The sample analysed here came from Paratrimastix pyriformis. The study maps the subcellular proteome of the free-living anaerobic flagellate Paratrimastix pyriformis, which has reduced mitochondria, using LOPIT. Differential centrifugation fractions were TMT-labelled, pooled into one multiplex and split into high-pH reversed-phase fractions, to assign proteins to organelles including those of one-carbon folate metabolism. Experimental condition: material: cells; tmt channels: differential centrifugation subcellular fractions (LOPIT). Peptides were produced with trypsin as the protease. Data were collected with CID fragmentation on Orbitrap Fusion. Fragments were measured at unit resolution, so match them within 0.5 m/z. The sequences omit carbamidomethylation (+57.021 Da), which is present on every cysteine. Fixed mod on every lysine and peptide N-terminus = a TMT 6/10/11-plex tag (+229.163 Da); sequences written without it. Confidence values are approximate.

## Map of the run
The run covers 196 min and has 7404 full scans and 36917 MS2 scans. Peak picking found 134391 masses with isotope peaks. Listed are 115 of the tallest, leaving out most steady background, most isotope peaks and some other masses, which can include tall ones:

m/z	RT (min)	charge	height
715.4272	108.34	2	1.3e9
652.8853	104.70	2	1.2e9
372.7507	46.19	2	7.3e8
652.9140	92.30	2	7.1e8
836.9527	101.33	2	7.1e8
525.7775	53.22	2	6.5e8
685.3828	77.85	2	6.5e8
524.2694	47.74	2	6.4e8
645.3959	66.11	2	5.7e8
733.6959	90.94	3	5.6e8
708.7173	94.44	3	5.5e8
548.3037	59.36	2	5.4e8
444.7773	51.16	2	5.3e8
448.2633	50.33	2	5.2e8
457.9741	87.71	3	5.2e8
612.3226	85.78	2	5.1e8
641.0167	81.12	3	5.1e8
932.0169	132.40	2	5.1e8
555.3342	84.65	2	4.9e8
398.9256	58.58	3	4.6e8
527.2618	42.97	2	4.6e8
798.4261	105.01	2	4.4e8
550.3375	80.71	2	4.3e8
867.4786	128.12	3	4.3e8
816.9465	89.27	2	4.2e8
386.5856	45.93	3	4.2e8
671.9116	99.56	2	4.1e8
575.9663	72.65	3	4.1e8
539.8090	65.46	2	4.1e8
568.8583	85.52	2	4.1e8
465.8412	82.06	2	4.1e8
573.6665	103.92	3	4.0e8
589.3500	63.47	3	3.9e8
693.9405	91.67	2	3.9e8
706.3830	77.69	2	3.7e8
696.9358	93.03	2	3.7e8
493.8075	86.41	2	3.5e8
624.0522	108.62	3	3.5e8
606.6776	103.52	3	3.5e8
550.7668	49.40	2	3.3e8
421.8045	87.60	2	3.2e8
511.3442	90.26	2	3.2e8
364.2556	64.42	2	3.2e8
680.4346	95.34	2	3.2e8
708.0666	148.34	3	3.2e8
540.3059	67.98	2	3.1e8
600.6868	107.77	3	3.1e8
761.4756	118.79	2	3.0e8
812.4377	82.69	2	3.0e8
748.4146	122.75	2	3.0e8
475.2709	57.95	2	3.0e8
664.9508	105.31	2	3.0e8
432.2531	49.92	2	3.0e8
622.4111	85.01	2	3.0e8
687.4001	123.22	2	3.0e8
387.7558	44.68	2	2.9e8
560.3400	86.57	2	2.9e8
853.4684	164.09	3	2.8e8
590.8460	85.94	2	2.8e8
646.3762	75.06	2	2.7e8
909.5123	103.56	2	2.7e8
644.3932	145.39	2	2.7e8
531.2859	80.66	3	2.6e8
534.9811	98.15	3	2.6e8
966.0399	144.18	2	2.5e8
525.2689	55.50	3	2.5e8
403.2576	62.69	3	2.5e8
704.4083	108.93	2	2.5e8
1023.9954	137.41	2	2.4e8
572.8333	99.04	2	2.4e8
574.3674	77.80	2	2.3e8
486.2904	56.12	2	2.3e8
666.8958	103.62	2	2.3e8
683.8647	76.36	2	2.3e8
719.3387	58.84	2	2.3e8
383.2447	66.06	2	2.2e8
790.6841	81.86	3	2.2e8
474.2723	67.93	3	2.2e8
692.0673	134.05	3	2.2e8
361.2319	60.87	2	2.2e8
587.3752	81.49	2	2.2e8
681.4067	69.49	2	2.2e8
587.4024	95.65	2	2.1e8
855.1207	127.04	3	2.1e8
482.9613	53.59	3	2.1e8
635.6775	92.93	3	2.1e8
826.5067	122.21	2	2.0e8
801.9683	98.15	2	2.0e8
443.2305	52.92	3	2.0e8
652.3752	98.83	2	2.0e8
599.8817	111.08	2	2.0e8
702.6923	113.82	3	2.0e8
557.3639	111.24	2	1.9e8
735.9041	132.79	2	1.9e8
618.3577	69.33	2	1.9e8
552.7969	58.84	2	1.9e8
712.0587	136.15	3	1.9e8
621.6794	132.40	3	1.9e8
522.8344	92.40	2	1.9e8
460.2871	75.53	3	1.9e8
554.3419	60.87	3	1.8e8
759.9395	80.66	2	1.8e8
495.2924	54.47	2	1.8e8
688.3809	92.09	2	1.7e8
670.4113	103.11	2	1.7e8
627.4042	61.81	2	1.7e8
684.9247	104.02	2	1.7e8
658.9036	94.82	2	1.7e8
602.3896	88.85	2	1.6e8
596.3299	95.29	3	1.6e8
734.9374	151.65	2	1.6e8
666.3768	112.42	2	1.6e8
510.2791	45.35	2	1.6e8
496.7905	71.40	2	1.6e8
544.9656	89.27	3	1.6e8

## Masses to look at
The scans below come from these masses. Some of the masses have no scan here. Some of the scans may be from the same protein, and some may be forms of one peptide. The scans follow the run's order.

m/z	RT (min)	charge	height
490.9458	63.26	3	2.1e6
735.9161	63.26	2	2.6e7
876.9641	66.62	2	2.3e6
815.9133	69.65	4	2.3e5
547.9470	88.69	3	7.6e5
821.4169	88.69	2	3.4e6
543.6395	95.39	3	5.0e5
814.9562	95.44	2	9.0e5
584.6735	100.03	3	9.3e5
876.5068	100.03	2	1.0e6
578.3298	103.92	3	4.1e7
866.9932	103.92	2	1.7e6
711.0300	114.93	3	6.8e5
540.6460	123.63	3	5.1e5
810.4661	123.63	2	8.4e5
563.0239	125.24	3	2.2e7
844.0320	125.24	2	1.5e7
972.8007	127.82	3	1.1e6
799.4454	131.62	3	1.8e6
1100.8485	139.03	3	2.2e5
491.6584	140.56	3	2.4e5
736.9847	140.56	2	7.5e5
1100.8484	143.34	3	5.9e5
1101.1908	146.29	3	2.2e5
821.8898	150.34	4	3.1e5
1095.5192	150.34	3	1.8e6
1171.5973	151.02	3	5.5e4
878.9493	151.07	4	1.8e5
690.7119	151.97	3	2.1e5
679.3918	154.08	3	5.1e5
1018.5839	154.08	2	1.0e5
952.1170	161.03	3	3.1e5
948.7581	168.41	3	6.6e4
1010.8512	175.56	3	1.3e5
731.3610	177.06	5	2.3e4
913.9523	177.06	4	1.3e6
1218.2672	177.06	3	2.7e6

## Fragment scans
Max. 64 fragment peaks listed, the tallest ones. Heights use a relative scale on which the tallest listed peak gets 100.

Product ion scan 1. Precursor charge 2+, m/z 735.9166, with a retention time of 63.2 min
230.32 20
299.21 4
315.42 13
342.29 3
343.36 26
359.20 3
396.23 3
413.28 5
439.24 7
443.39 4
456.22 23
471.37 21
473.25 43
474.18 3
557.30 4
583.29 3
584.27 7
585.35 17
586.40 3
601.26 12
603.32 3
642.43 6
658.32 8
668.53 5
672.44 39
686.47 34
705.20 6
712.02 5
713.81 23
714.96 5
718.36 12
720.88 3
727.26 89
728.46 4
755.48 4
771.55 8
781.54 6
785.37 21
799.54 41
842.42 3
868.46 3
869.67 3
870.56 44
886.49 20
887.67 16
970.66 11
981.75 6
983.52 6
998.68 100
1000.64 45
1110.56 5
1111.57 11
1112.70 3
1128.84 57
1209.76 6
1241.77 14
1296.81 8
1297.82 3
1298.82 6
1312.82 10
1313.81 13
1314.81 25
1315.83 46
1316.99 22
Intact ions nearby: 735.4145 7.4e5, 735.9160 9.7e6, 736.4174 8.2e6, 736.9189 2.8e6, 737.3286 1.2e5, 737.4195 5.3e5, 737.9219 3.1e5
Labelled peaks: y4 473.25; y5 601.26; y6 672.44; y7 785.37; y8 886.49; y9 1000.64; y10 1128.84; b1 343.36; b2 471.37; b3 585.35; b4 686.47; b5 799.54; b6 870.56; b7 998.68; b9 1209.76; b10 1296.81; y3-NH3 359.20; y4-NH3 456.22; y5-H2O 583.29; y5-NH3 584.27; y8-H2O 868.46; y9-NH3 983.52; y10-H2O 1110.56; y10-NH3 1111.57; b4-H2O 668.53; b5-H2O 781.54; b7-NH3 981.75; a1 315.42; a2 443.39; a5 771.55; a7 970.66; prec-H2O 2+ 727.26; y4 13C 474.18; b3 13C 586.40; y10-NH3 13C 1112.70; b10 13C 1297.82
ID: LQNTIAQPNSR [near certain, 99%]
From: phosphoenolpyruvate carboxykinase (GTP) (PAPYR_1883, A0ABQ8UUK3)

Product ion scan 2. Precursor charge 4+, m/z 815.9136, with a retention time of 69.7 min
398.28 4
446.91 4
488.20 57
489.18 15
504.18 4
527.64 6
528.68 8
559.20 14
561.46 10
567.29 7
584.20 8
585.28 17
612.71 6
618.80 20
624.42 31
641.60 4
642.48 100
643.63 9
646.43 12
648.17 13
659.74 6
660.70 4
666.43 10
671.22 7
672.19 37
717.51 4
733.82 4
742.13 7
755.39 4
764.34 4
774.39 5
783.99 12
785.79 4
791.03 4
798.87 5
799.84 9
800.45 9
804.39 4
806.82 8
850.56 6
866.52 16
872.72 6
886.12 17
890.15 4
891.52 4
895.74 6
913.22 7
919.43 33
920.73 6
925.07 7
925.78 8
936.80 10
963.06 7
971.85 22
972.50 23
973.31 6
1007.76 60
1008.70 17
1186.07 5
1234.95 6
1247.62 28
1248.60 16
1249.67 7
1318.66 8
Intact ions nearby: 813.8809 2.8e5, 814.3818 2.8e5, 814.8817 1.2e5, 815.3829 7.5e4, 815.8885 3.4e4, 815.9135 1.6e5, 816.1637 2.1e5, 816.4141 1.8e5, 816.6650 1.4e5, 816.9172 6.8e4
Labelled peaks: y4 488.20; y5 559.20; y6 646.43; y7 717.51; y8 804.39; y9 891.52; y13 1247.62; y13 2+ 624.42; y14 1318.66; b12 2+ 799.84; b13 2+ 850.56; b14 2+ 886.12; b15 2+ 936.80; b16 2+ 972.50; b17 2+ 1007.76; b2-H2O 398.28; y4 13C 489.18; y13 13C 1248.60
ID: ADKPADPTTATATATAAPSGDSSASAPSER [near certain, 99%]
From: Splicing factor U2af 38 kDa subunit (PAPYR_5106, A0ABQ8UJR6)

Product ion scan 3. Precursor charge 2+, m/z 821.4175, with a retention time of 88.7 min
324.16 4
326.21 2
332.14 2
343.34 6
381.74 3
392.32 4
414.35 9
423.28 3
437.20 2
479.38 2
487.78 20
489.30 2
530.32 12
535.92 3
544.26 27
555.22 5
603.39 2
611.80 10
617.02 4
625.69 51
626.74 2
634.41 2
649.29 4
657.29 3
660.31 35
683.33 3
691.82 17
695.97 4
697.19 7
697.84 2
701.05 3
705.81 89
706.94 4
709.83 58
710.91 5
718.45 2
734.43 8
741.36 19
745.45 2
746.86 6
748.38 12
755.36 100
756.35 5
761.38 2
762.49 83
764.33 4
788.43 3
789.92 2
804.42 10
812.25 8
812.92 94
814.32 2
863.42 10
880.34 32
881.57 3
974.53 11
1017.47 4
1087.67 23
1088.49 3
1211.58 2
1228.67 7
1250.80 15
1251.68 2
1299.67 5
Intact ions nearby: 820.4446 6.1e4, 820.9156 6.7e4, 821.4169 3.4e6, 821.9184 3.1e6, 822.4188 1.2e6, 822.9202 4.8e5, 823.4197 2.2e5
Labelled peaks: y3 392.32; y4 555.22; y7 880.34; y8 1017.47; y10 1228.67; y11 1299.67; b1 343.34; b2 414.35; b4 625.69; b5 762.49; b7 974.53; b7 2+ 487.78; b8 1087.67; b8 2+ 544.26; b9 1250.80; b10 2+ 705.81; b11 2+ 755.36; y7-NH3 863.42; y10-NH3 1211.58; b5-NH3 745.45; a5 734.43; b4 13C 626.74; b8 13C 1088.49; b9 13C 1251.68
ID: LAPNHPDIYCVN [near certain, 99%]
From: phosphoenolpyruvate carboxykinase (GTP) (PAPYR_1883, A0ABQ8UUK3)

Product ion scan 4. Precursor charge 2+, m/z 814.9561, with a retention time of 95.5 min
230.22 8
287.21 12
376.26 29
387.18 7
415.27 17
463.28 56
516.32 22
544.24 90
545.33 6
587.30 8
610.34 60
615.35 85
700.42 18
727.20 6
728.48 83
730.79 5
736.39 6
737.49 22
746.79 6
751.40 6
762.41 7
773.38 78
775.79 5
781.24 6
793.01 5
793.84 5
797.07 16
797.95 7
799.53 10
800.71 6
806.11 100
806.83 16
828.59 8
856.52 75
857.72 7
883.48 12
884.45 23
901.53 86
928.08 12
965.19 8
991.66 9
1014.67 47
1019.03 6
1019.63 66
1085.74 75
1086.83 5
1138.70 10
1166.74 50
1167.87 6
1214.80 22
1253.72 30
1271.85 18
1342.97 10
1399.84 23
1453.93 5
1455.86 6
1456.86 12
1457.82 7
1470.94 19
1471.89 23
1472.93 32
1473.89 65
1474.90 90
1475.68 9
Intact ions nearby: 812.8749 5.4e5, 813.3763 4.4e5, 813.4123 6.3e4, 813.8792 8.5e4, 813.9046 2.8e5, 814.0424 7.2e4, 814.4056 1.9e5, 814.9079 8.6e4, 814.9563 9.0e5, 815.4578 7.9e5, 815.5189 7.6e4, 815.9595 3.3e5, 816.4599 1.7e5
Labelled peaks: y1 376.26; y2 463.28; y3 610.34; y4 773.38; y5 901.53; y6 1014.67; y7 1085.74; y8 1214.80; y9 1342.97; b1 287.21; b2 415.27; b3 544.24; b4 615.35; b5 728.48; b6 856.52; b7 1019.63; b8 1166.74; b9 1253.72; y5-H2O 883.48; y5-NH3 884.45; a2 387.18; a3 516.32; a4 587.30; a5 700.42; a6 828.59; a7 991.66; a8 1138.70; prec-H2O 2+ 806.11; prec-NH3 2+ 806.83; b3 13C 545.33; y7 13C 1086.83; b8 13C 1167.87
ID: GQEAIQYFSK [near certain, 99%]
From: Tetratricopeptide TPR1 (PAPYR_3077, A0ABQ8UQU7)

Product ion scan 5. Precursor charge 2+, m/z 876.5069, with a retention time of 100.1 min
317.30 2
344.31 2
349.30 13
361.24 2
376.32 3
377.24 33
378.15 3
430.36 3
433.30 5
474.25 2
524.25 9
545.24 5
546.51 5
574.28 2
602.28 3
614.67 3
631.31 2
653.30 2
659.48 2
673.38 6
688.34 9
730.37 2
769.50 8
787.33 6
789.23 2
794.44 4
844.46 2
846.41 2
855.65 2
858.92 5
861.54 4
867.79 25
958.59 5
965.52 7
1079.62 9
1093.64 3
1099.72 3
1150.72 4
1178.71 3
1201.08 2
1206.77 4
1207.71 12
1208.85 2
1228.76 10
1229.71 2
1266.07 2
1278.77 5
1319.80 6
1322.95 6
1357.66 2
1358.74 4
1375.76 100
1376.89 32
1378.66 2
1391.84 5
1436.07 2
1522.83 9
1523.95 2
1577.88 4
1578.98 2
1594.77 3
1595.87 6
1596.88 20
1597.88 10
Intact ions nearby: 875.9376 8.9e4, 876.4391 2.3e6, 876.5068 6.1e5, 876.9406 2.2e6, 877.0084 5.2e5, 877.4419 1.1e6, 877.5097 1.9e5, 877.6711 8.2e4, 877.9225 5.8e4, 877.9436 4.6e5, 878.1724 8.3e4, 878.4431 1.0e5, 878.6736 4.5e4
Labelled peaks: y1 376.32; y2 433.30; y4 659.48; y8 958.59; y12 1322.95; b1 317.30; b2 430.36; b4 574.28; b5 631.31; b6 794.44; b10 1093.64; b11 1206.77; b12 1319.80; b13-H2O 1358.74; prec-H2O 2+ 867.79
ID: SIGSGYGGNALLGK [near certain, 99%]
From: phosphoenolpyruvate carboxykinase (GTP) (PAPYR_1883, A0ABQ8UUK3)

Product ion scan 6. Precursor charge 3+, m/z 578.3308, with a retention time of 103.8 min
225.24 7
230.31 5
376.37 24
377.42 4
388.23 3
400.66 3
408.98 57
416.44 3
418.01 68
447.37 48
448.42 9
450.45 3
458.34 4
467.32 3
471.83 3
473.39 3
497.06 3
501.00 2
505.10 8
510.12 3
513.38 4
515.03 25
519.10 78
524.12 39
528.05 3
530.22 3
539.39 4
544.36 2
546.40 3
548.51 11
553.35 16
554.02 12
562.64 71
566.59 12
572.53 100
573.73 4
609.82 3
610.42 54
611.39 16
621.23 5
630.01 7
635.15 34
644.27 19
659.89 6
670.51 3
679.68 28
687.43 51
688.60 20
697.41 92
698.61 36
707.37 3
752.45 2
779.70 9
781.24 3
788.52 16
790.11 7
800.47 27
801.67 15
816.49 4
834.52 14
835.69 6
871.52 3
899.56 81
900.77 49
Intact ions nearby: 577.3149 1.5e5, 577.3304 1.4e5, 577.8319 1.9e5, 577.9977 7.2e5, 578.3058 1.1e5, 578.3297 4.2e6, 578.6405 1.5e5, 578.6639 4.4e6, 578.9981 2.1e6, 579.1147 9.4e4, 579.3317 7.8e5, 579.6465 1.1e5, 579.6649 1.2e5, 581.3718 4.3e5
Labelled peaks: y1 376.37; y2 447.37; y3 610.42; y4 697.41; y5 834.52; y5 2+ 418.01; y6 2+ 467.32; y7 2+ 524.12; b2 473.39; b4 687.43; b5 800.47; b6 899.56; b6 2+ 450.45; b7 2+ 519.10; b8 2+ 562.64; b9 2+ 644.27; b10 2+ 679.68; y5-H2O 816.49; y7-H2O 2+ 515.03; b8-H2O 2+ 553.35; a3 544.36; y1 13C 377.42; y2 13C 448.42; y3 13C 611.39; b4 13C 688.60; y5 13C 835.69
ID: WGVDLVHSYAK [near certain, 99%]
From: Integral membrane protein (PAPYR_8912, A0ABQ8UC55)

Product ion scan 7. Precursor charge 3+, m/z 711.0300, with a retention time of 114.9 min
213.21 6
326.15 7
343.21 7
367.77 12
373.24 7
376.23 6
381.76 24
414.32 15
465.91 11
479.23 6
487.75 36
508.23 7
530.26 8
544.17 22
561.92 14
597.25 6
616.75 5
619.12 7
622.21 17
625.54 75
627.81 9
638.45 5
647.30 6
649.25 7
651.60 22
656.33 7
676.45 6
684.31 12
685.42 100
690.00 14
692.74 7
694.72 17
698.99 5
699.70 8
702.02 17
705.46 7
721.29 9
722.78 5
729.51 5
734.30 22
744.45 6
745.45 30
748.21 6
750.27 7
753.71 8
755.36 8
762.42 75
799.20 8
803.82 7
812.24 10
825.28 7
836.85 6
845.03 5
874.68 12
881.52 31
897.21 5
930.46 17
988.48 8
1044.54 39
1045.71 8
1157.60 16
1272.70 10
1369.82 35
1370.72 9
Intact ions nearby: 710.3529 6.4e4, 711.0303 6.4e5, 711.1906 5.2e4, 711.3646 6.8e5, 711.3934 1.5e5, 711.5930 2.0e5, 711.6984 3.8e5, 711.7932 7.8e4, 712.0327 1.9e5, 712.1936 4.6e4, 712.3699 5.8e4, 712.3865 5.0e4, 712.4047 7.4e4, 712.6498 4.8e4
Relative to scan 3, the neutral mass is about 489.25 Da heavier. The peaks in common include scan 3's b1, b2, b4, b5, b7 2+, b8 2+ and b11 2+. Shifted by that mass: that scan's y3 to 881.52 (y6 here), y4 to 1044.54 (y7 here), y7 to 1369.82 (y10 here).
Labelled peaks: y3 508.23; y4 622.21; y5 721.29; y6 881.52; y7 1044.54; y8 1157.60; y9 1272.70; y10 1369.82; y10 2+ 685.42; b1 343.21; b2 414.32; b4 625.54; b5 762.42; b5 2+ 381.76; b7 2+ 487.75; b8 2+ 544.17; b11 2+ 755.36; b12 2+ 812.24; y9-H2O 2+ 627.81; y10-H2O 2+ 676.45; b5-H2O 744.45; y7 13C 1045.71; y10 13C 1370.72
ID: LAPNHPDIYCVNWFR [near certain, 99%]
From: phosphoenolpyruvate carboxykinase (GTP) (PAPYR_1883, A0ABQ8UUK3)

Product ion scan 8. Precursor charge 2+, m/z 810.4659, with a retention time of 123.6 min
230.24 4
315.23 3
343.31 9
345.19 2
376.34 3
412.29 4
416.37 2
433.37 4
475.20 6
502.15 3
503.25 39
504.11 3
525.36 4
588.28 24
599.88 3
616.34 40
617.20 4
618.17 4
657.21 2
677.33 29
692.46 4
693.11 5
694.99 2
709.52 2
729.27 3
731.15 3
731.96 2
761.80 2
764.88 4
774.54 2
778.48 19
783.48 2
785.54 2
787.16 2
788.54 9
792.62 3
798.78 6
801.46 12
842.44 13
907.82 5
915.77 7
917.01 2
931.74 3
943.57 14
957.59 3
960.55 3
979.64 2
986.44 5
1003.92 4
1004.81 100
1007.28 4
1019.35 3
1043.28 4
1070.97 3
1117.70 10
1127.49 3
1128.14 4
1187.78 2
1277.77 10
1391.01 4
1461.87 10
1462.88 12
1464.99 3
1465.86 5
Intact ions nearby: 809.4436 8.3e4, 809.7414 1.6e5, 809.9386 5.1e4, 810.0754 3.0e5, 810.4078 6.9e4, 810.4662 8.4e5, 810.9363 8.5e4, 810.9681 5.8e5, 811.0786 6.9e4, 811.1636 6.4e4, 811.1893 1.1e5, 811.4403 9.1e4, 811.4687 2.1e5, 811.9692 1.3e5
Labelled peaks: y1 376.34; y2 433.37; y4 677.33; y5 778.48; y7 1004.81; y8 1117.70; y9 1277.77; b1 343.31; b2 503.25; b3 616.34; b5 842.44; b6 943.57; b8 1187.78; y2-NH3 416.37; a1 315.23; a2 475.20; a3 588.28; prec-H2O 2+ 801.46; b2 13C 504.11; b3 13C 617.20
ID: LCIPETPFGK [near certain, 99%]
From: Integral membrane protein (PAPYR_8912, A0ABQ8UC55)

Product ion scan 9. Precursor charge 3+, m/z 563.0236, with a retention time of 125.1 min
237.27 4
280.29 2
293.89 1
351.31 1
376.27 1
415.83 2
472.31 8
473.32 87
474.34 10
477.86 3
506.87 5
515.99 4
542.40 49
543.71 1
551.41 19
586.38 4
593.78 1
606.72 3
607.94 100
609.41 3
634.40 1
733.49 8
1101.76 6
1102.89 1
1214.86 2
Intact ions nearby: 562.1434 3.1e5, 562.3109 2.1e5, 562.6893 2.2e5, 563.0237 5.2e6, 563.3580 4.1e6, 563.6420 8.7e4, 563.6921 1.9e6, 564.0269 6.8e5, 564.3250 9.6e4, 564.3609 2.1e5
Labelled peaks: y1 376.27; y2 473.32; y2 2+ 237.27; y3 586.38; y7 2+ 477.86; b3 634.40; b4 733.49; b5 2+ 415.83; b6 2+ 472.31; b7 2+ 515.99; b8 1101.76; b8 2+ 551.41; b9 2+ 607.94; b7-H2O 2+ 506.87; b8-H2O 2+ 542.40; y2 13C 474.34; b8 13C 1102.89
ID: LYQVPLSAIPK [near certain, 99%]
From: phosphoenolpyruvate carboxykinase (GTP) (PAPYR_1883, A0ABQ8UUK3)

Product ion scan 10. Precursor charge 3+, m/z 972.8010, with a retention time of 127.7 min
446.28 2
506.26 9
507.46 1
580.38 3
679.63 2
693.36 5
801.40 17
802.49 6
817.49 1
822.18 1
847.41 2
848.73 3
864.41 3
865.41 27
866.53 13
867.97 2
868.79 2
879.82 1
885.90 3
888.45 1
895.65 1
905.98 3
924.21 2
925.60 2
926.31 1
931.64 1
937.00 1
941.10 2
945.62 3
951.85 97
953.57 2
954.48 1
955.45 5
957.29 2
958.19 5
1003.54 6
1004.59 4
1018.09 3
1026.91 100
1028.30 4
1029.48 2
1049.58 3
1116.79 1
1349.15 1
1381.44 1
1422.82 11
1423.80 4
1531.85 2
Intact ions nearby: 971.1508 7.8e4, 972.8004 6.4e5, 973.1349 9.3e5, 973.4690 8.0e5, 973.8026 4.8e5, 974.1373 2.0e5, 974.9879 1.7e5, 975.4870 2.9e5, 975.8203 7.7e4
Labelled peaks: y7 865.41; b8 1003.54; b9 2+ 580.38; b11 2+ 693.36; b17 2+ 1026.91; y7 13C 866.53; b8 13C 1004.59
ID: SEQTAAADRPEGSLFFDPMAM[Oxidation]RPF [toss-up, 55%] / SEQTAAADRPEGSLFFDPM[Oxidation]AMRPF [long shot, 35%]
The doubt is over which residue is modified.
From: phosphoenolpyruvate carboxykinase (GTP) (PAPYR_1883, A0ABQ8UUK3)

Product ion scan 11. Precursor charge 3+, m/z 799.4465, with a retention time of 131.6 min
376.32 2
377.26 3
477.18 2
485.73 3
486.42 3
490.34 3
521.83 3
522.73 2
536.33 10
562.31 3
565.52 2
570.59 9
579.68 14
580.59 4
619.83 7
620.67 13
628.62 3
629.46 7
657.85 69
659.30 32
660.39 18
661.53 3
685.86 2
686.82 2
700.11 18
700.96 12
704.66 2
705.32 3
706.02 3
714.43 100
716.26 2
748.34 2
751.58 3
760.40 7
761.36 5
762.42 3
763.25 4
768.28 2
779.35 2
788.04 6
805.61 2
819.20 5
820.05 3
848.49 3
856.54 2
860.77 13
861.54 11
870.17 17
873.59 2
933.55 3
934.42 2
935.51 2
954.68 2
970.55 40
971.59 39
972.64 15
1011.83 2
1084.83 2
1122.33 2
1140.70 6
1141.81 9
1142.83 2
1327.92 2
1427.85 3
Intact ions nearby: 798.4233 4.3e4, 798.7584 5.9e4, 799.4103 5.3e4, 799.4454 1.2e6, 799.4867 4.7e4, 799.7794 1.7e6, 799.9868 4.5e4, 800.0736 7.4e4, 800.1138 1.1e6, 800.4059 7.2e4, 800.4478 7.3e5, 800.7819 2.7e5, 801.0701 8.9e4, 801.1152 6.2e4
Labelled peaks: y1 376.32; y3 562.31; y4 659.30; y5 760.40; y6 873.59; y7 970.55; y9 1140.70; y10 2+ 620.67; b1 377.26; b2 490.34; b5 933.55; b7 2+ 579.68; b12 2+ 819.20; y6-NH3 856.54; b13-H2O 2+ 860.77; y9 2+ or b7-H2O 2+ 570.59; y4 13C 660.39; y5 13C 761.36
ID: FLPCWHSVGLPLTPGEK [near certain, 99%]
From: phosphoenolpyruvate carboxykinase (GTP) (PAPYR_1883, A0ABQ8UUK3)

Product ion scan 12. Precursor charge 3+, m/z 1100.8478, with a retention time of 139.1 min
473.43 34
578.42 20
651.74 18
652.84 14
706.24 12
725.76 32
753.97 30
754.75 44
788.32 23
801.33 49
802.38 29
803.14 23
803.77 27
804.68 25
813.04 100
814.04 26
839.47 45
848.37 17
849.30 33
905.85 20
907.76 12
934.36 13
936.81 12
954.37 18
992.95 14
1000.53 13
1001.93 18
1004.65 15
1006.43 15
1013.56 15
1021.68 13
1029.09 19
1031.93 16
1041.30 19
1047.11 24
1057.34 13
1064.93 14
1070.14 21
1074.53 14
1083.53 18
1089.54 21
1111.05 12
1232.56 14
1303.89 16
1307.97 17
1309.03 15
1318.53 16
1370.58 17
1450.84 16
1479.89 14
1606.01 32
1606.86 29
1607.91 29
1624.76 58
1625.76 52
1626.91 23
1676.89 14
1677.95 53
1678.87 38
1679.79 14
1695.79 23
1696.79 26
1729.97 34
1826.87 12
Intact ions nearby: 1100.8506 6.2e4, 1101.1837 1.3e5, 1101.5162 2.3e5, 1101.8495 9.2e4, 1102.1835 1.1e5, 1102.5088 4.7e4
Labelled peaks: y16 1624.76; y16 2+ 813.04; y17 1695.79; y17 2+ 848.37; y26 2+ 1307.97; y29 2+ 1479.89; b5 801.33; b13 1606.01; b14 1676.89; b22 2+ 1232.56; b24 2+ 1318.53; y9-H2O 934.36; b9 2+ or y5-NH3 578.42; b5 13C 802.38; b13 13C 1606.86; y16 13C 1625.76; y17 13C 1696.79
ID: LCALNPEAGFFGVAPGTSNESN[Deamidated]GNAM[Oxidation]AAMR [long shot, 25%] / LCALNPEAGFFGVAPGTSNESN[Deamidated]GNAMAAM[Oxidation]R [long shot, 20%] / LCALNPEAGFFGVAPGTSN[Deamidated]ESNGNAM[Oxidation]AAMR [long shot, 10%]
The doubt is over which residue is modified.
From: phosphoenolpyruvate carboxykinase (GTP) (PAPYR_1883, A0ABQ8UUK3), if the peptide is right

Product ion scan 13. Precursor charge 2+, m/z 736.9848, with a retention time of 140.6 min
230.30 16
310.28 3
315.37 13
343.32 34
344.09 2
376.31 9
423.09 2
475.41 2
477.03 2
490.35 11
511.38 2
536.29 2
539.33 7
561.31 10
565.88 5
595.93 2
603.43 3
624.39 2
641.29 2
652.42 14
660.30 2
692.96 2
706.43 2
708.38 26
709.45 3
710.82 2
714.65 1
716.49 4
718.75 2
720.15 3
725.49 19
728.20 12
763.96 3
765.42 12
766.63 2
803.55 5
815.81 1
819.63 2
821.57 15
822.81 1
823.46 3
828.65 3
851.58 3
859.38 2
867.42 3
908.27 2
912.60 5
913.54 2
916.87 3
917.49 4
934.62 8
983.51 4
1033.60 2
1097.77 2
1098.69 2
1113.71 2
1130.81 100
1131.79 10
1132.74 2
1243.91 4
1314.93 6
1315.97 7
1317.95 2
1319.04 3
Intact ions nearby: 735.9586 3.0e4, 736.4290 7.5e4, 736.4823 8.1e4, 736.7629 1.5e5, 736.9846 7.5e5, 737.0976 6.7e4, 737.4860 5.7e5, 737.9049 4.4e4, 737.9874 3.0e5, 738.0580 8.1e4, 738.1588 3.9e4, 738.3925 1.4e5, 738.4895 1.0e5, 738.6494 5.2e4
Labelled peaks: y1 376.31; y2 490.35; y3 561.31; y4 708.38; y5 821.57; y6 934.62; y8 1130.81; y8 2+ 565.88; b1 343.32; b3 539.33; b4 652.42; b5 765.42; b6 912.60; b7 983.51; b8 1097.77; y5-H2O 803.55; y6-NH3 917.49; a1 315.37; a3 511.38; prec-H2O 2+ 728.20; y4 13C 709.45; b6 13C 913.54; b8 13C 1098.69; y8 13C 1131.79
ID: LPVLIFANK [near certain, 99%]
From: ADP-ribosylation factor 1 (PAPYR_3790, A0ABQ8URT8)

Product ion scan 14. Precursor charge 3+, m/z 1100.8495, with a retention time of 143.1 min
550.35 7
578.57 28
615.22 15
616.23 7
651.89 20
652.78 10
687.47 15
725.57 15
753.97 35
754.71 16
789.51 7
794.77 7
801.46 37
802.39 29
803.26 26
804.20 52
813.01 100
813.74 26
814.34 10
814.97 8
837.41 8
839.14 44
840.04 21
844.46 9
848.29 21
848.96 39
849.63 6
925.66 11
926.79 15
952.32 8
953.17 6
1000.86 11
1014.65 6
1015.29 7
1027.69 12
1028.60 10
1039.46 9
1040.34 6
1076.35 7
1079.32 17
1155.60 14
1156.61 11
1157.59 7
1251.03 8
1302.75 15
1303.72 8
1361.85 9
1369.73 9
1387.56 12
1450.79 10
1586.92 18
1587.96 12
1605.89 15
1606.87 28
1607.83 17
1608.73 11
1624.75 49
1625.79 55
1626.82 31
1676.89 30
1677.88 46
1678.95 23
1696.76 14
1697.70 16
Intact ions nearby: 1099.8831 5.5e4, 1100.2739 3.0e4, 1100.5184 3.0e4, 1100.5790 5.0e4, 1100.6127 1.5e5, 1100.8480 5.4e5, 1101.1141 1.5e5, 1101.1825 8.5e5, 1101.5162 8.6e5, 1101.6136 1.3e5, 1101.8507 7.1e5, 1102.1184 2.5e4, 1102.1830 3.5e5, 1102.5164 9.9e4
Labelled peaks: y8 837.41; y9 952.32; y10 1039.46; y13 1369.73; y16 1624.75; y16 2+ 813.01; y17 2+ 848.29; y19 2+ 926.79; y25 2+ 1251.03; b4 687.47; b5 801.46; b7 1027.69; b9 1155.60; b10 1302.75; b11 2+ 725.57; b12 2+ 753.97; b13 1605.89; b14 1676.89; b14 2+ 839.14; y10 13C 1040.34; b9 13C 1156.61; b10 13C 1303.72; y16 13C 1625.79
ID: LCALNPEAGFFGVAPGTSNESN[Deamidated]GNAM[Oxidation]AAMR [toss-up, 50%] / LCALNPEAGFFGVAPGTSNESN[Deamidated]GNAMAAM[Oxidation]R [toss-up, 40%]
The doubt is over which residue is modified.
From: phosphoenolpyruvate carboxykinase (GTP) (PAPYR_1883, A0ABQ8UUK3)

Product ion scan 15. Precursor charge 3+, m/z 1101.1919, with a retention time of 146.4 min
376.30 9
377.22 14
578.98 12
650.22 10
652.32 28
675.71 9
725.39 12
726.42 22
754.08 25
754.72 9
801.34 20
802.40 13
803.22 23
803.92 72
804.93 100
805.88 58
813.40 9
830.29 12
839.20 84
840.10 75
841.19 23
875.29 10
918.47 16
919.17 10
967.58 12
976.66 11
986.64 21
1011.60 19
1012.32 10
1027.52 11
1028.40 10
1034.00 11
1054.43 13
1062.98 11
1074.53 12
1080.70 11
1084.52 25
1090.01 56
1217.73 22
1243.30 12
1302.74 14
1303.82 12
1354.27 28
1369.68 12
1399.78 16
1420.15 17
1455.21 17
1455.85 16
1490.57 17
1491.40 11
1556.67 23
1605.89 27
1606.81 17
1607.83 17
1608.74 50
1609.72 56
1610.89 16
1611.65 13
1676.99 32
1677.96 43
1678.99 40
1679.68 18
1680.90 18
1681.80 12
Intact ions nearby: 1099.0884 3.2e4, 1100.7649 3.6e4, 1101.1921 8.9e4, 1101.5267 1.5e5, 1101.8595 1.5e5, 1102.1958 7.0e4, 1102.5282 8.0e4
Labelled peaks: y3 377.22; b5 801.34; b7 1027.52; b10 1302.74; b13 1605.89; b14 1676.99; b8-H2O 1080.70; b14 2+ or y17-H2O 2+ 839.20; b5 13C 802.40; b10 13C 1303.82; b13 13C 1606.81
ID: LCALNPEAGFFGVAPGTSNESNGNAM[Oxidation]AAMR selected as M+2 [long shot, 30%] / LCALNPEAGFFGVAPGTSNESNGNAMAAM[Oxidation]R selected as M+2 [long shot, 15%] / LCALNPEAGFFGVAP[Oxidation]GTSNESNGNAMAAMR selected as M+2 [long shot, 5%] / LCALNPEAGFFGVAPGTSNESN[Deamidated]GNAM[Oxidation]AAMR selected as M+1 [long shot, 5%]
From: phosphoenolpyruvate carboxykinase (GTP) (PAPYR_1883, A0ABQ8UUK3), if the peptide is right

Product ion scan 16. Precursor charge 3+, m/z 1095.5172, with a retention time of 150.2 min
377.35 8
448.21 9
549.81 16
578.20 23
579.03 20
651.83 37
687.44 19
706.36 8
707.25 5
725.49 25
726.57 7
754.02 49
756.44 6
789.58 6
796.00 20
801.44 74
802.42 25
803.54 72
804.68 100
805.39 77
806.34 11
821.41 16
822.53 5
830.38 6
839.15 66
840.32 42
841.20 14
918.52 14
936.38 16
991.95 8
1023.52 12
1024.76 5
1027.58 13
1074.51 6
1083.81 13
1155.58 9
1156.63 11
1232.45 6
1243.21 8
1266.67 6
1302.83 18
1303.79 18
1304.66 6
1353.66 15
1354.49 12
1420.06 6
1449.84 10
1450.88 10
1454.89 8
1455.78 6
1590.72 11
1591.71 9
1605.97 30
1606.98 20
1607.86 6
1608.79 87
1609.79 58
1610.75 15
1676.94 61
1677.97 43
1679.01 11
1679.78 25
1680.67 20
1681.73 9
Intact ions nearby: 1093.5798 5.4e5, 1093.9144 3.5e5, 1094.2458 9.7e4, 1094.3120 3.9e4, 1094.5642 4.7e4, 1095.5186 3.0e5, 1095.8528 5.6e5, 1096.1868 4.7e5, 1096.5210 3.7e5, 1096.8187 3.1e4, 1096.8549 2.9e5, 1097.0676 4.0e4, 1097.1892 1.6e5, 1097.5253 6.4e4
Labelled peaks: y3 377.35; y4 448.21; y8 821.41; y9 936.38; y10 1023.52; y12 1266.67; y13 1353.66; y15 2+ 756.44; y16 1608.79; y16 2+ 804.68; y17 1679.78; y20 2+ 991.95; b4 687.44; b5 801.44; b7 1027.58; b8 2+ 549.81; b9 1155.58; b10 1302.83; b11 1449.84; b11 2+ 725.49; b12 2+ 754.02; b13 1605.97; b14 1676.94; b14 2+ 839.15; b22 2+ 1232.45; y16-H2O 1590.72; y16-H2O 2+ 796.00; y8-H2O or b13 2+ 803.54; y19 2+ or y9-H2O 918.52; b5 13C 802.42; y8 13C 822.53; b10 13C 1303.79; y13 13C 1354.49; b11 13C 1450.88; y16-H2O 13C 1591.71; b13 13C 1606.98; y16 13C 1609.79; b14 13C 1677.97; y17 13C 1680.67
ID: LCALNPEAGFFGVAPGTSNESN[Deamidated]GNAMAAMR [very likely, 95%]
From: phosphoenolpyruvate carboxykinase (GTP) (PAPYR_1883, A0ABQ8UUK3)

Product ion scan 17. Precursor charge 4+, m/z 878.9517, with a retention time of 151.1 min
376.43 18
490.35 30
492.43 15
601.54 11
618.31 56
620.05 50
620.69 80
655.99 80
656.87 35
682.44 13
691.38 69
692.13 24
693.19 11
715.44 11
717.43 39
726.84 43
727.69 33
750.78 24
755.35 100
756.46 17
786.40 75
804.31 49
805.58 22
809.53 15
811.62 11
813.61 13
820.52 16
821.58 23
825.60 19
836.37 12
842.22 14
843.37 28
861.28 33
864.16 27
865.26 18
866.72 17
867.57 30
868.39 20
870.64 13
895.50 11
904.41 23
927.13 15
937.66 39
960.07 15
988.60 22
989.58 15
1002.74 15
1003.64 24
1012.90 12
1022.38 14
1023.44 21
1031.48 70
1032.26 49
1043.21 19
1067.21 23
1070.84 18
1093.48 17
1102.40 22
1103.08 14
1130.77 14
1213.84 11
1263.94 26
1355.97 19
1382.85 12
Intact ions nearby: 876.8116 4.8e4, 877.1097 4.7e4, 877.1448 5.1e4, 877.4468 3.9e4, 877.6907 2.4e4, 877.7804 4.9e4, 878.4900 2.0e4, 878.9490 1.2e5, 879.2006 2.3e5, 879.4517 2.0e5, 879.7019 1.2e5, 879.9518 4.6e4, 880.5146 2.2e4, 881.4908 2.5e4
Labelled peaks: y1 376.43; y2 490.35; y3 618.31; y4 717.43; y5 804.31; y7 988.60; y12 2+ 715.44; y17 2+ 1002.74; y18 2+ 1031.48; y20 2+ 1102.40; b22 2+ 1213.84; y7 13C 989.58
ID: FEYQADANAAAAGMSQDLGDGLVAISVQNK [very likely, 90%]
From: CAAX prenyl protease (PAPYR_438, A0ABQ8UZI0)

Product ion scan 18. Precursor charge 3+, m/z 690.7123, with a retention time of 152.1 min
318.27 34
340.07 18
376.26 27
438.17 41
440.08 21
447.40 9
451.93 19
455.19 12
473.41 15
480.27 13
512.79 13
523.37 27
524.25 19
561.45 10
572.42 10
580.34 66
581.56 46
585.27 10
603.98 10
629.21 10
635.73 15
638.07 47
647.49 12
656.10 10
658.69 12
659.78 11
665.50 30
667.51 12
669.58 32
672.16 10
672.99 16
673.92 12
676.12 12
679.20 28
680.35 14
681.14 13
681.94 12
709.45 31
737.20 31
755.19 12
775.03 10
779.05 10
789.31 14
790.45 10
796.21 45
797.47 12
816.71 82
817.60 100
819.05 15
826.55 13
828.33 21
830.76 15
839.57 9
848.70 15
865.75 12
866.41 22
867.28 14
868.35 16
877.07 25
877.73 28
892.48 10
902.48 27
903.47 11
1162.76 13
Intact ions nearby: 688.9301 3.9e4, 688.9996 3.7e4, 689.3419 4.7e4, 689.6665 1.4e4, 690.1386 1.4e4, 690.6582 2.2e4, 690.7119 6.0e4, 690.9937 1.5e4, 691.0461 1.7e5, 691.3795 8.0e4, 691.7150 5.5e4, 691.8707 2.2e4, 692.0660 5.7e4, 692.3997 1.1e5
Labelled peaks: y1 376.26; y2 523.37; y3 580.34; y4 709.45; y5 796.21; y7 2+ 512.79; b3 561.45; b5 789.31; b6 902.48; b7 2+ 480.27; b10 2+ 638.07; y6-NH3 892.48; b12-H2O 2+ 737.20; b6 13C 903.47
ID: AFLDLLGSDLSEGM[Oxidation]K [near certain, 99%]
From: phosphoenolpyruvate carboxykinase (GTP) (PAPYR_1883, A0ABQ8UUK3)

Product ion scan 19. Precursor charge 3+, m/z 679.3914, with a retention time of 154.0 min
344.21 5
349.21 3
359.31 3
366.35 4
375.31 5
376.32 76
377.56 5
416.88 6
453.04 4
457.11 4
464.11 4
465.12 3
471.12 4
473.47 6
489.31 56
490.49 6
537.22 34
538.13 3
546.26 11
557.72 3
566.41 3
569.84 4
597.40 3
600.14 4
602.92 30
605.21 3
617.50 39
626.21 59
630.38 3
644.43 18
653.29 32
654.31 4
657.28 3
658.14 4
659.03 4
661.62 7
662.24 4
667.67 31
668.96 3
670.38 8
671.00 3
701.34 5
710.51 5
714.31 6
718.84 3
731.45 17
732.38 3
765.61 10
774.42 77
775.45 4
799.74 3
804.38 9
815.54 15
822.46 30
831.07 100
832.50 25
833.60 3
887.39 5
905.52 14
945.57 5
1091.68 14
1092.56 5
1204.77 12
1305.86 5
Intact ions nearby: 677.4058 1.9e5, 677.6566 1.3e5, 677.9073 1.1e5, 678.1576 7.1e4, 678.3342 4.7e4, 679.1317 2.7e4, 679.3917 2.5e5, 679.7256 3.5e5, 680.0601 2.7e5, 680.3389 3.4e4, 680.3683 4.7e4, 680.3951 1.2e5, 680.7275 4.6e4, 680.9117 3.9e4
Labelled peaks: y1 376.32; y2 489.31; y3 617.50; y4 731.45; y5 832.50; y6 945.57; y7 2+ 566.41; y10 2+ 718.84; b5 657.28; b6 804.38; b7 905.52; b8 1091.68; b8 2+ 546.26; b9 1204.77; b9 2+ 602.92; b10 1305.86; b10 2+ 653.29; b12 2+ 774.42; b13 2+ 831.07; y1-NH3 359.31; y5-NH3 815.54; b8-H2O 2+ 537.22; b10-H2O 2+ 644.43; b12-H2O 2+ 765.61; y2 13C 490.49; y4 13C 732.38; y5 13C 833.60; b8 13C 1092.56
ID: GLAEGFTWLTNQLK [near certain, 99%]
From: ADP-ribosylation factor 1 (PAPYR_3790, A0ABQ8URT8)

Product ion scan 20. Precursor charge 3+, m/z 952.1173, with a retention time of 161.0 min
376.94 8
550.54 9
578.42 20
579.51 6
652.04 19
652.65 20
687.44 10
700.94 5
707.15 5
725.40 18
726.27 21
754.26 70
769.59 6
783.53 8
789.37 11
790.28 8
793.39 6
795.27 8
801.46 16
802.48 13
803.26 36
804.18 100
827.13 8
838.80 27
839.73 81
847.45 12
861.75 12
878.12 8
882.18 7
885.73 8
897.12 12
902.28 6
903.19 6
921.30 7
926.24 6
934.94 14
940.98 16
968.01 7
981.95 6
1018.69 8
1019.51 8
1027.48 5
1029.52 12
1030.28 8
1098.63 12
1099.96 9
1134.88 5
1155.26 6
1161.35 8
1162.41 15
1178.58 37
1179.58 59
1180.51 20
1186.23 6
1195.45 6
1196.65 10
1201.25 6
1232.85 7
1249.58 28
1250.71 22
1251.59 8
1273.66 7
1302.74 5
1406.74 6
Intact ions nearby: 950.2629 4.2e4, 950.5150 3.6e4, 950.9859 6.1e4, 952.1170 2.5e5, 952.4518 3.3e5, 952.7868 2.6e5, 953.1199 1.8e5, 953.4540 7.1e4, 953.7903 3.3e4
Against scan 16, this peptide measures about 430.20 Da lighter. Recurring here: scan 16's b4, b5, b7, b10, b12 2+ and b14 2+. Moved by the same mass: scan 16's y16 to 1178.58 (y12 here), y17 to 1249.58 (y13 here).
Labelled peaks: y12 1178.58; y13 1249.58; b4 687.44; b5 801.46; b7 1027.48; b8 1098.63; b9 2+ 578.42; b10 1302.74; b10 2+ 652.04; b12 2+ 754.26; b13 2+ 803.26; b14 2+ 838.80; b5-H2O 783.53; y13 13C 1250.71
ID: LCALNPEAGFFGVAPGTSNESNGNAM [very likely, 90%]
From: phosphoenolpyruvate carboxykinase (GTP) (PAPYR_1883, A0ABQ8UUK3)

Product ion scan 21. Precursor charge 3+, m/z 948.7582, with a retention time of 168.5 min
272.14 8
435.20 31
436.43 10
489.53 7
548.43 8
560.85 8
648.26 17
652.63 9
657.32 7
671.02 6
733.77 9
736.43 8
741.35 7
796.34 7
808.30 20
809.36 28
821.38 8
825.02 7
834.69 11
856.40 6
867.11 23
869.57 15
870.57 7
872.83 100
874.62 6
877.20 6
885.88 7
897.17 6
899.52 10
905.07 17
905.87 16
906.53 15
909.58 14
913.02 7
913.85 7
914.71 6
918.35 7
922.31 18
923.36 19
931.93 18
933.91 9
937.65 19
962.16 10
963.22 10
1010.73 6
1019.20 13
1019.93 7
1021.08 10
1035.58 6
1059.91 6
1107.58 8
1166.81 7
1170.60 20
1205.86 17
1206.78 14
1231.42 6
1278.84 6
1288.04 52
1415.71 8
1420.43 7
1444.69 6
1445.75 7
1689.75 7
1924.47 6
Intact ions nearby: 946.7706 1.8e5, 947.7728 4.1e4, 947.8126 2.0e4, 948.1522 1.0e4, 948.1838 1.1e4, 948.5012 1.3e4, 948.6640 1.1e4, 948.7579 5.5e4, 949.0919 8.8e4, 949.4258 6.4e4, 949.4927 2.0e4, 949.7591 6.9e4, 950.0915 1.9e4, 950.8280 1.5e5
Labelled peaks: y2 272.14; y3 435.20; y4 548.43; y6 808.30; y7 922.31; y8 1035.58; b10 1444.69; b11 2+ 796.34; b12 2+ 869.57; b13 2+ 905.07; b14 2+ 962.16; b15 2+ 1019.20; b18 2+ 1205.86
ID: ICDMCEMSGMFM[Oxidation]ALNPYLYPR [very likely, 85%]
From: phosphoenolpyruvate carboxykinase (GTP) (PAPYR_1883, A0ABQ8UUK3)

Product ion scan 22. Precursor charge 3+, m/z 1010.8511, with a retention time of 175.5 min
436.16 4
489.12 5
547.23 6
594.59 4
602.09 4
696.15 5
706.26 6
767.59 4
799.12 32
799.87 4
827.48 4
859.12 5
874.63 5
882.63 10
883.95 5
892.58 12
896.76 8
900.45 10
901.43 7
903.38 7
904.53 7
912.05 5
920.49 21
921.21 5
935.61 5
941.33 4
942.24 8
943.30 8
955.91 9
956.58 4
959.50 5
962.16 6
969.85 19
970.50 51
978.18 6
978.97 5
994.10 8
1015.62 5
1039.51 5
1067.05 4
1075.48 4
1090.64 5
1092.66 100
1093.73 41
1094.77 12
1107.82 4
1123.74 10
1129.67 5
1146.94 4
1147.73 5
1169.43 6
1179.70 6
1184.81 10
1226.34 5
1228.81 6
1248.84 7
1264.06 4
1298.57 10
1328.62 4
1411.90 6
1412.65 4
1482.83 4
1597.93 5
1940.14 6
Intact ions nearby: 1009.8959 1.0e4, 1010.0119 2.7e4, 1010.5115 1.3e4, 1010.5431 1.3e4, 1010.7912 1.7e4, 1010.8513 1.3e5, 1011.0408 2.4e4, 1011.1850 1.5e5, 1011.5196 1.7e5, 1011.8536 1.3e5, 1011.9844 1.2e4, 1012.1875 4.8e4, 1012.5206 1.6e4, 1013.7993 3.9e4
Labelled peaks: y7 767.59; y8 882.63; y10 1092.66; y12 1248.84; b6 900.45; b7 1015.62; b10 1411.90; b12 2+ 799.12; b13 2+ 827.48; b15 2+ 920.49; b16 2+ 969.85; b22 2+ 1298.57; b19-H2O 2+ 1123.74; b6 13C 901.43; y10 13C 1093.73
ID: VQCPSVDPLWNAGEGVPIDAFLFGGR [very likely, 90%]
From: phosphoenolpyruvate carboxykinase (GTP) (PAPYR_1883, A0ABQ8UUK3)

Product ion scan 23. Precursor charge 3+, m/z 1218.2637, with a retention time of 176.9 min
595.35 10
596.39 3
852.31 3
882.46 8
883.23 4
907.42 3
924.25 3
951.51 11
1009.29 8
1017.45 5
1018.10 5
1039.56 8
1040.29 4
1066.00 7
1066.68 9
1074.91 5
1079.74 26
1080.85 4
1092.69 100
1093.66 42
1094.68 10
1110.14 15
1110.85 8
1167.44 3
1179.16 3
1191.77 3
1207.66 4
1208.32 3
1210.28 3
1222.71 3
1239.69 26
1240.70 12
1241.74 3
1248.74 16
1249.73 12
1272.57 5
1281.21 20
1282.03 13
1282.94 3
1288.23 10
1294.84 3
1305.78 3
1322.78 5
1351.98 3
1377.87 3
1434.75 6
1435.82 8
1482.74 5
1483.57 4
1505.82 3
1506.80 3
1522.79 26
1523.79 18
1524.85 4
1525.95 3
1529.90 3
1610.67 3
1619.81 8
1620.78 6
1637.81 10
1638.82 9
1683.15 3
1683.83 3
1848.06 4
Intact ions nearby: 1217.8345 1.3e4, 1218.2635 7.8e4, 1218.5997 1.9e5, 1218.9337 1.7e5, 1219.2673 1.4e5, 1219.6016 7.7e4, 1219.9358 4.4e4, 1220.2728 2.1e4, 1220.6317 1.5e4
Against scan 22, the neutral mass is about 622.24 Da heavier. Shared peaks include scan 22's y8, y10 and y12. Shifted by that mass, divided by the ion's charge: that scan's b6 to 1522.79 (b11 here), b7 to 1637.81 (b12 here), b12 2+ to 1110.14 (b17 2+ here), b16 2+ to 1281.21 (b21 2+ here).
Labelled peaks: y8 882.46; y10 1092.69; y11 1191.77; y12 1248.74; y13 1377.87; y14 1434.75; y15 1505.82; y23 2+ 1207.66; y28 2+ 1529.90; b3 595.35; b6 951.51; b7 1079.74; b8 1239.69; b11 1522.79; b12 1637.81; b14 1848.06; b15 2+ 1017.45; b17 2+ 1110.14; b21 2+ 1281.21; y16 or b12-H2O 1619.81; b7 13C 1080.85; y10 13C 1093.66; b8 13C 1240.70; y12 13C 1249.73; y15 13C 1506.80; b11 13C 1523.79; b12 13C 1638.82
ID: YTTPCVQCPSVDPLWNAGEGVPIDAFLFGGR [near certain, 99%]
From: phosphoenolpyruvate carboxykinase (GTP) (PAPYR_1883, A0ABQ8UUK3)

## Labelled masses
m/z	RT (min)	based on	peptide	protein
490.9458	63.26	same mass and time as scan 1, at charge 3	LQNTIAQPNSR	phosphoenolpyruvate carboxykinase (GTP) (A0ABQ8UUK3)
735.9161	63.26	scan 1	LQNTIAQPNSR	phosphoenolpyruvate carboxykinase (GTP) (A0ABQ8UUK3)
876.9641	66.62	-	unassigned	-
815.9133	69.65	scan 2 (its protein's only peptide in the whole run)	ADKPADPTTATATATAAPSGDSSASAPSER	Splicing factor U2af 38 kDa subunit (A0ABQ8UJR6) (rests on one peptide)
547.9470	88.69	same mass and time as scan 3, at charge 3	LAPNHPDIYCVN	phosphoenolpyruvate carboxykinase (GTP) (A0ABQ8UUK3)
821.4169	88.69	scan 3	LAPNHPDIYCVN	phosphoenolpyruvate carboxykinase (GTP) (A0ABQ8UUK3)
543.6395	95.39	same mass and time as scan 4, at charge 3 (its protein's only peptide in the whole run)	GQEAIQYFSK	Tetratricopeptide TPR1 (A0ABQ8UQU7) (rests on one peptide)
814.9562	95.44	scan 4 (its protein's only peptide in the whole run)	GQEAIQYFSK	Tetratricopeptide TPR1 (A0ABQ8UQU7) (rests on one peptide)
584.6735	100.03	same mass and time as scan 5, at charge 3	SIGSGYGGNALLGK	phosphoenolpyruvate carboxykinase (GTP) (A0ABQ8UUK3)
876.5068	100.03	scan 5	SIGSGYGGNALLGK	phosphoenolpyruvate carboxykinase (GTP) (A0ABQ8UUK3)
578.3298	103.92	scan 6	WGVDLVHSYAK	Integral membrane protein (A0ABQ8UC55)
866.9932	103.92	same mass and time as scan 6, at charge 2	WGVDLVHSYAK	Integral membrane protein (A0ABQ8UC55)
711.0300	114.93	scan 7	LAPNHPDIYCVNWFR	phosphoenolpyruvate carboxykinase (GTP) (A0ABQ8UUK3)
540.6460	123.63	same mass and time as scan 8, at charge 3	LCIPETPFGK	Integral membrane protein (A0ABQ8UC55)
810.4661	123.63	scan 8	LCIPETPFGK	Integral membrane protein (A0ABQ8UC55)
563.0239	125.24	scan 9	LYQVPLSAIPK	phosphoenolpyruvate carboxykinase (GTP) (A0ABQ8UUK3)
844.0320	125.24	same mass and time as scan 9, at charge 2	LYQVPLSAIPK	phosphoenolpyruvate carboxykinase (GTP) (A0ABQ8UUK3)
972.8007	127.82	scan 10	SEQTAAADRPEGSLFFDPMAM[Oxidation]RPF (site uncertain)	phosphoenolpyruvate carboxykinase (GTP) (A0ABQ8UUK3)
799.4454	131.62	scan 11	FLPCWHSVGLPLTPGEK	phosphoenolpyruvate carboxykinase (GTP) (A0ABQ8UUK3)
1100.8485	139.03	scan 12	LCALNPEAGFFGVAPGTSNESN[Deamidated]GNAM[Oxidation]AAMR (only a guess)	phosphoenolpyruvate carboxykinase (GTP) (A0ABQ8UUK3), if the peptide is right
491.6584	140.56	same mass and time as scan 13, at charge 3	LPVLIFANK	ADP-ribosylation factor 1 (A0ABQ8URT8)
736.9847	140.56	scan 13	LPVLIFANK	ADP-ribosylation factor 1 (A0ABQ8URT8)
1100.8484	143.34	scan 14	LCALNPEAGFFGVAPGTSNESN[Deamidated]GNAM[Oxidation]AAMR (site uncertain)	phosphoenolpyruvate carboxykinase (GTP) (A0ABQ8UUK3)
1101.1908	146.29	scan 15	LCALNPEAGFFGVAPGTSNESNGNAM[Oxidation]AAMR selected as M+2 (only a guess)	phosphoenolpyruvate carboxykinase (GTP) (A0ABQ8UUK3), if the peptide is right
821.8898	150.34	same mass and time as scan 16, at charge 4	LCALNPEAGFFGVAPGTSNESN[Deamidated]GNAMAAMR	phosphoenolpyruvate carboxykinase (GTP) (A0ABQ8UUK3)
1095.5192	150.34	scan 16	LCALNPEAGFFGVAPGTSNESN[Deamidated]GNAMAAMR	phosphoenolpyruvate carboxykinase (GTP) (A0ABQ8UUK3)
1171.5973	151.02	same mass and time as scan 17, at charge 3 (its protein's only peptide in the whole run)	FEYQADANAAAAGMSQDLGDGLVAISVQNK	CAAX prenyl protease (A0ABQ8UZI0) (rests on one peptide)
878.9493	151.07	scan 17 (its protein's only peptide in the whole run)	FEYQADANAAAAGMSQDLGDGLVAISVQNK	CAAX prenyl protease (A0ABQ8UZI0) (rests on one peptide)
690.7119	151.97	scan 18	AFLDLLGSDLSEGM[Oxidation]K	phosphoenolpyruvate carboxykinase (GTP) (A0ABQ8UUK3)
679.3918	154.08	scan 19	GLAEGFTWLTNQLK	ADP-ribosylation factor 1 (A0ABQ8URT8)
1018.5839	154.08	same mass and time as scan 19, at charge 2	GLAEGFTWLTNQLK	ADP-ribosylation factor 1 (A0ABQ8URT8)
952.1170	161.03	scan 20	LCALNPEAGFFGVAPGTSNESNGNAM	phosphoenolpyruvate carboxykinase (GTP) (A0ABQ8UUK3)
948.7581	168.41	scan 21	ICDMCEMSGMFM[Oxidation]ALNPYLYPR	phosphoenolpyruvate carboxykinase (GTP) (A0ABQ8UUK3)
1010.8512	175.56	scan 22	VQCPSVDPLWNAGEGVPIDAFLFGGR	phosphoenolpyruvate carboxykinase (GTP) (A0ABQ8UUK3)
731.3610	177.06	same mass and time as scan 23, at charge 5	YTTPCVQCPSVDPLWNAGEGVPIDAFLFGGR	phosphoenolpyruvate carboxykinase (GTP) (A0ABQ8UUK3)
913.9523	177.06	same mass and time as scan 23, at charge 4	YTTPCVQCPSVDPLWNAGEGVPIDAFLFGGR	phosphoenolpyruvate carboxykinase (GTP) (A0ABQ8UUK3)
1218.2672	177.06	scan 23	YTTPCVQCPSVDPLWNAGEGVPIDAFLFGGR	phosphoenolpyruvate carboxykinase (GTP) (A0ABQ8UUK3)

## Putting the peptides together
- Scans 1, 3, 5, 7, 9, 10, 11, 14, 16, 18, 20, 21, 22 and 23: 13 peptides of phosphoenolpyruvate carboxykinase (GTP) (PAPYR_1883, A0ABQ8UUK3). These scans cover residues 77-97, 125-135, 231-247, 282-295, 384-413, 464-505, 531-554, 572-586 and 684-698 of its 732 residues. Scans 12 and 15 may belong here too.
- Scans 6 and 8: 2 peptides of Integral membrane protein (PAPYR_8912, A0ABQ8UC55). These scans cover residues 52-62 and 157-166 of its 175 residues.
- Scans 13 and 19: 2 peptides of ADP-ribosylation factor 1 (PAPYR_3790, A0ABQ8URT8). These scans cover residues 118-126 and 164-177 of its 177 residues.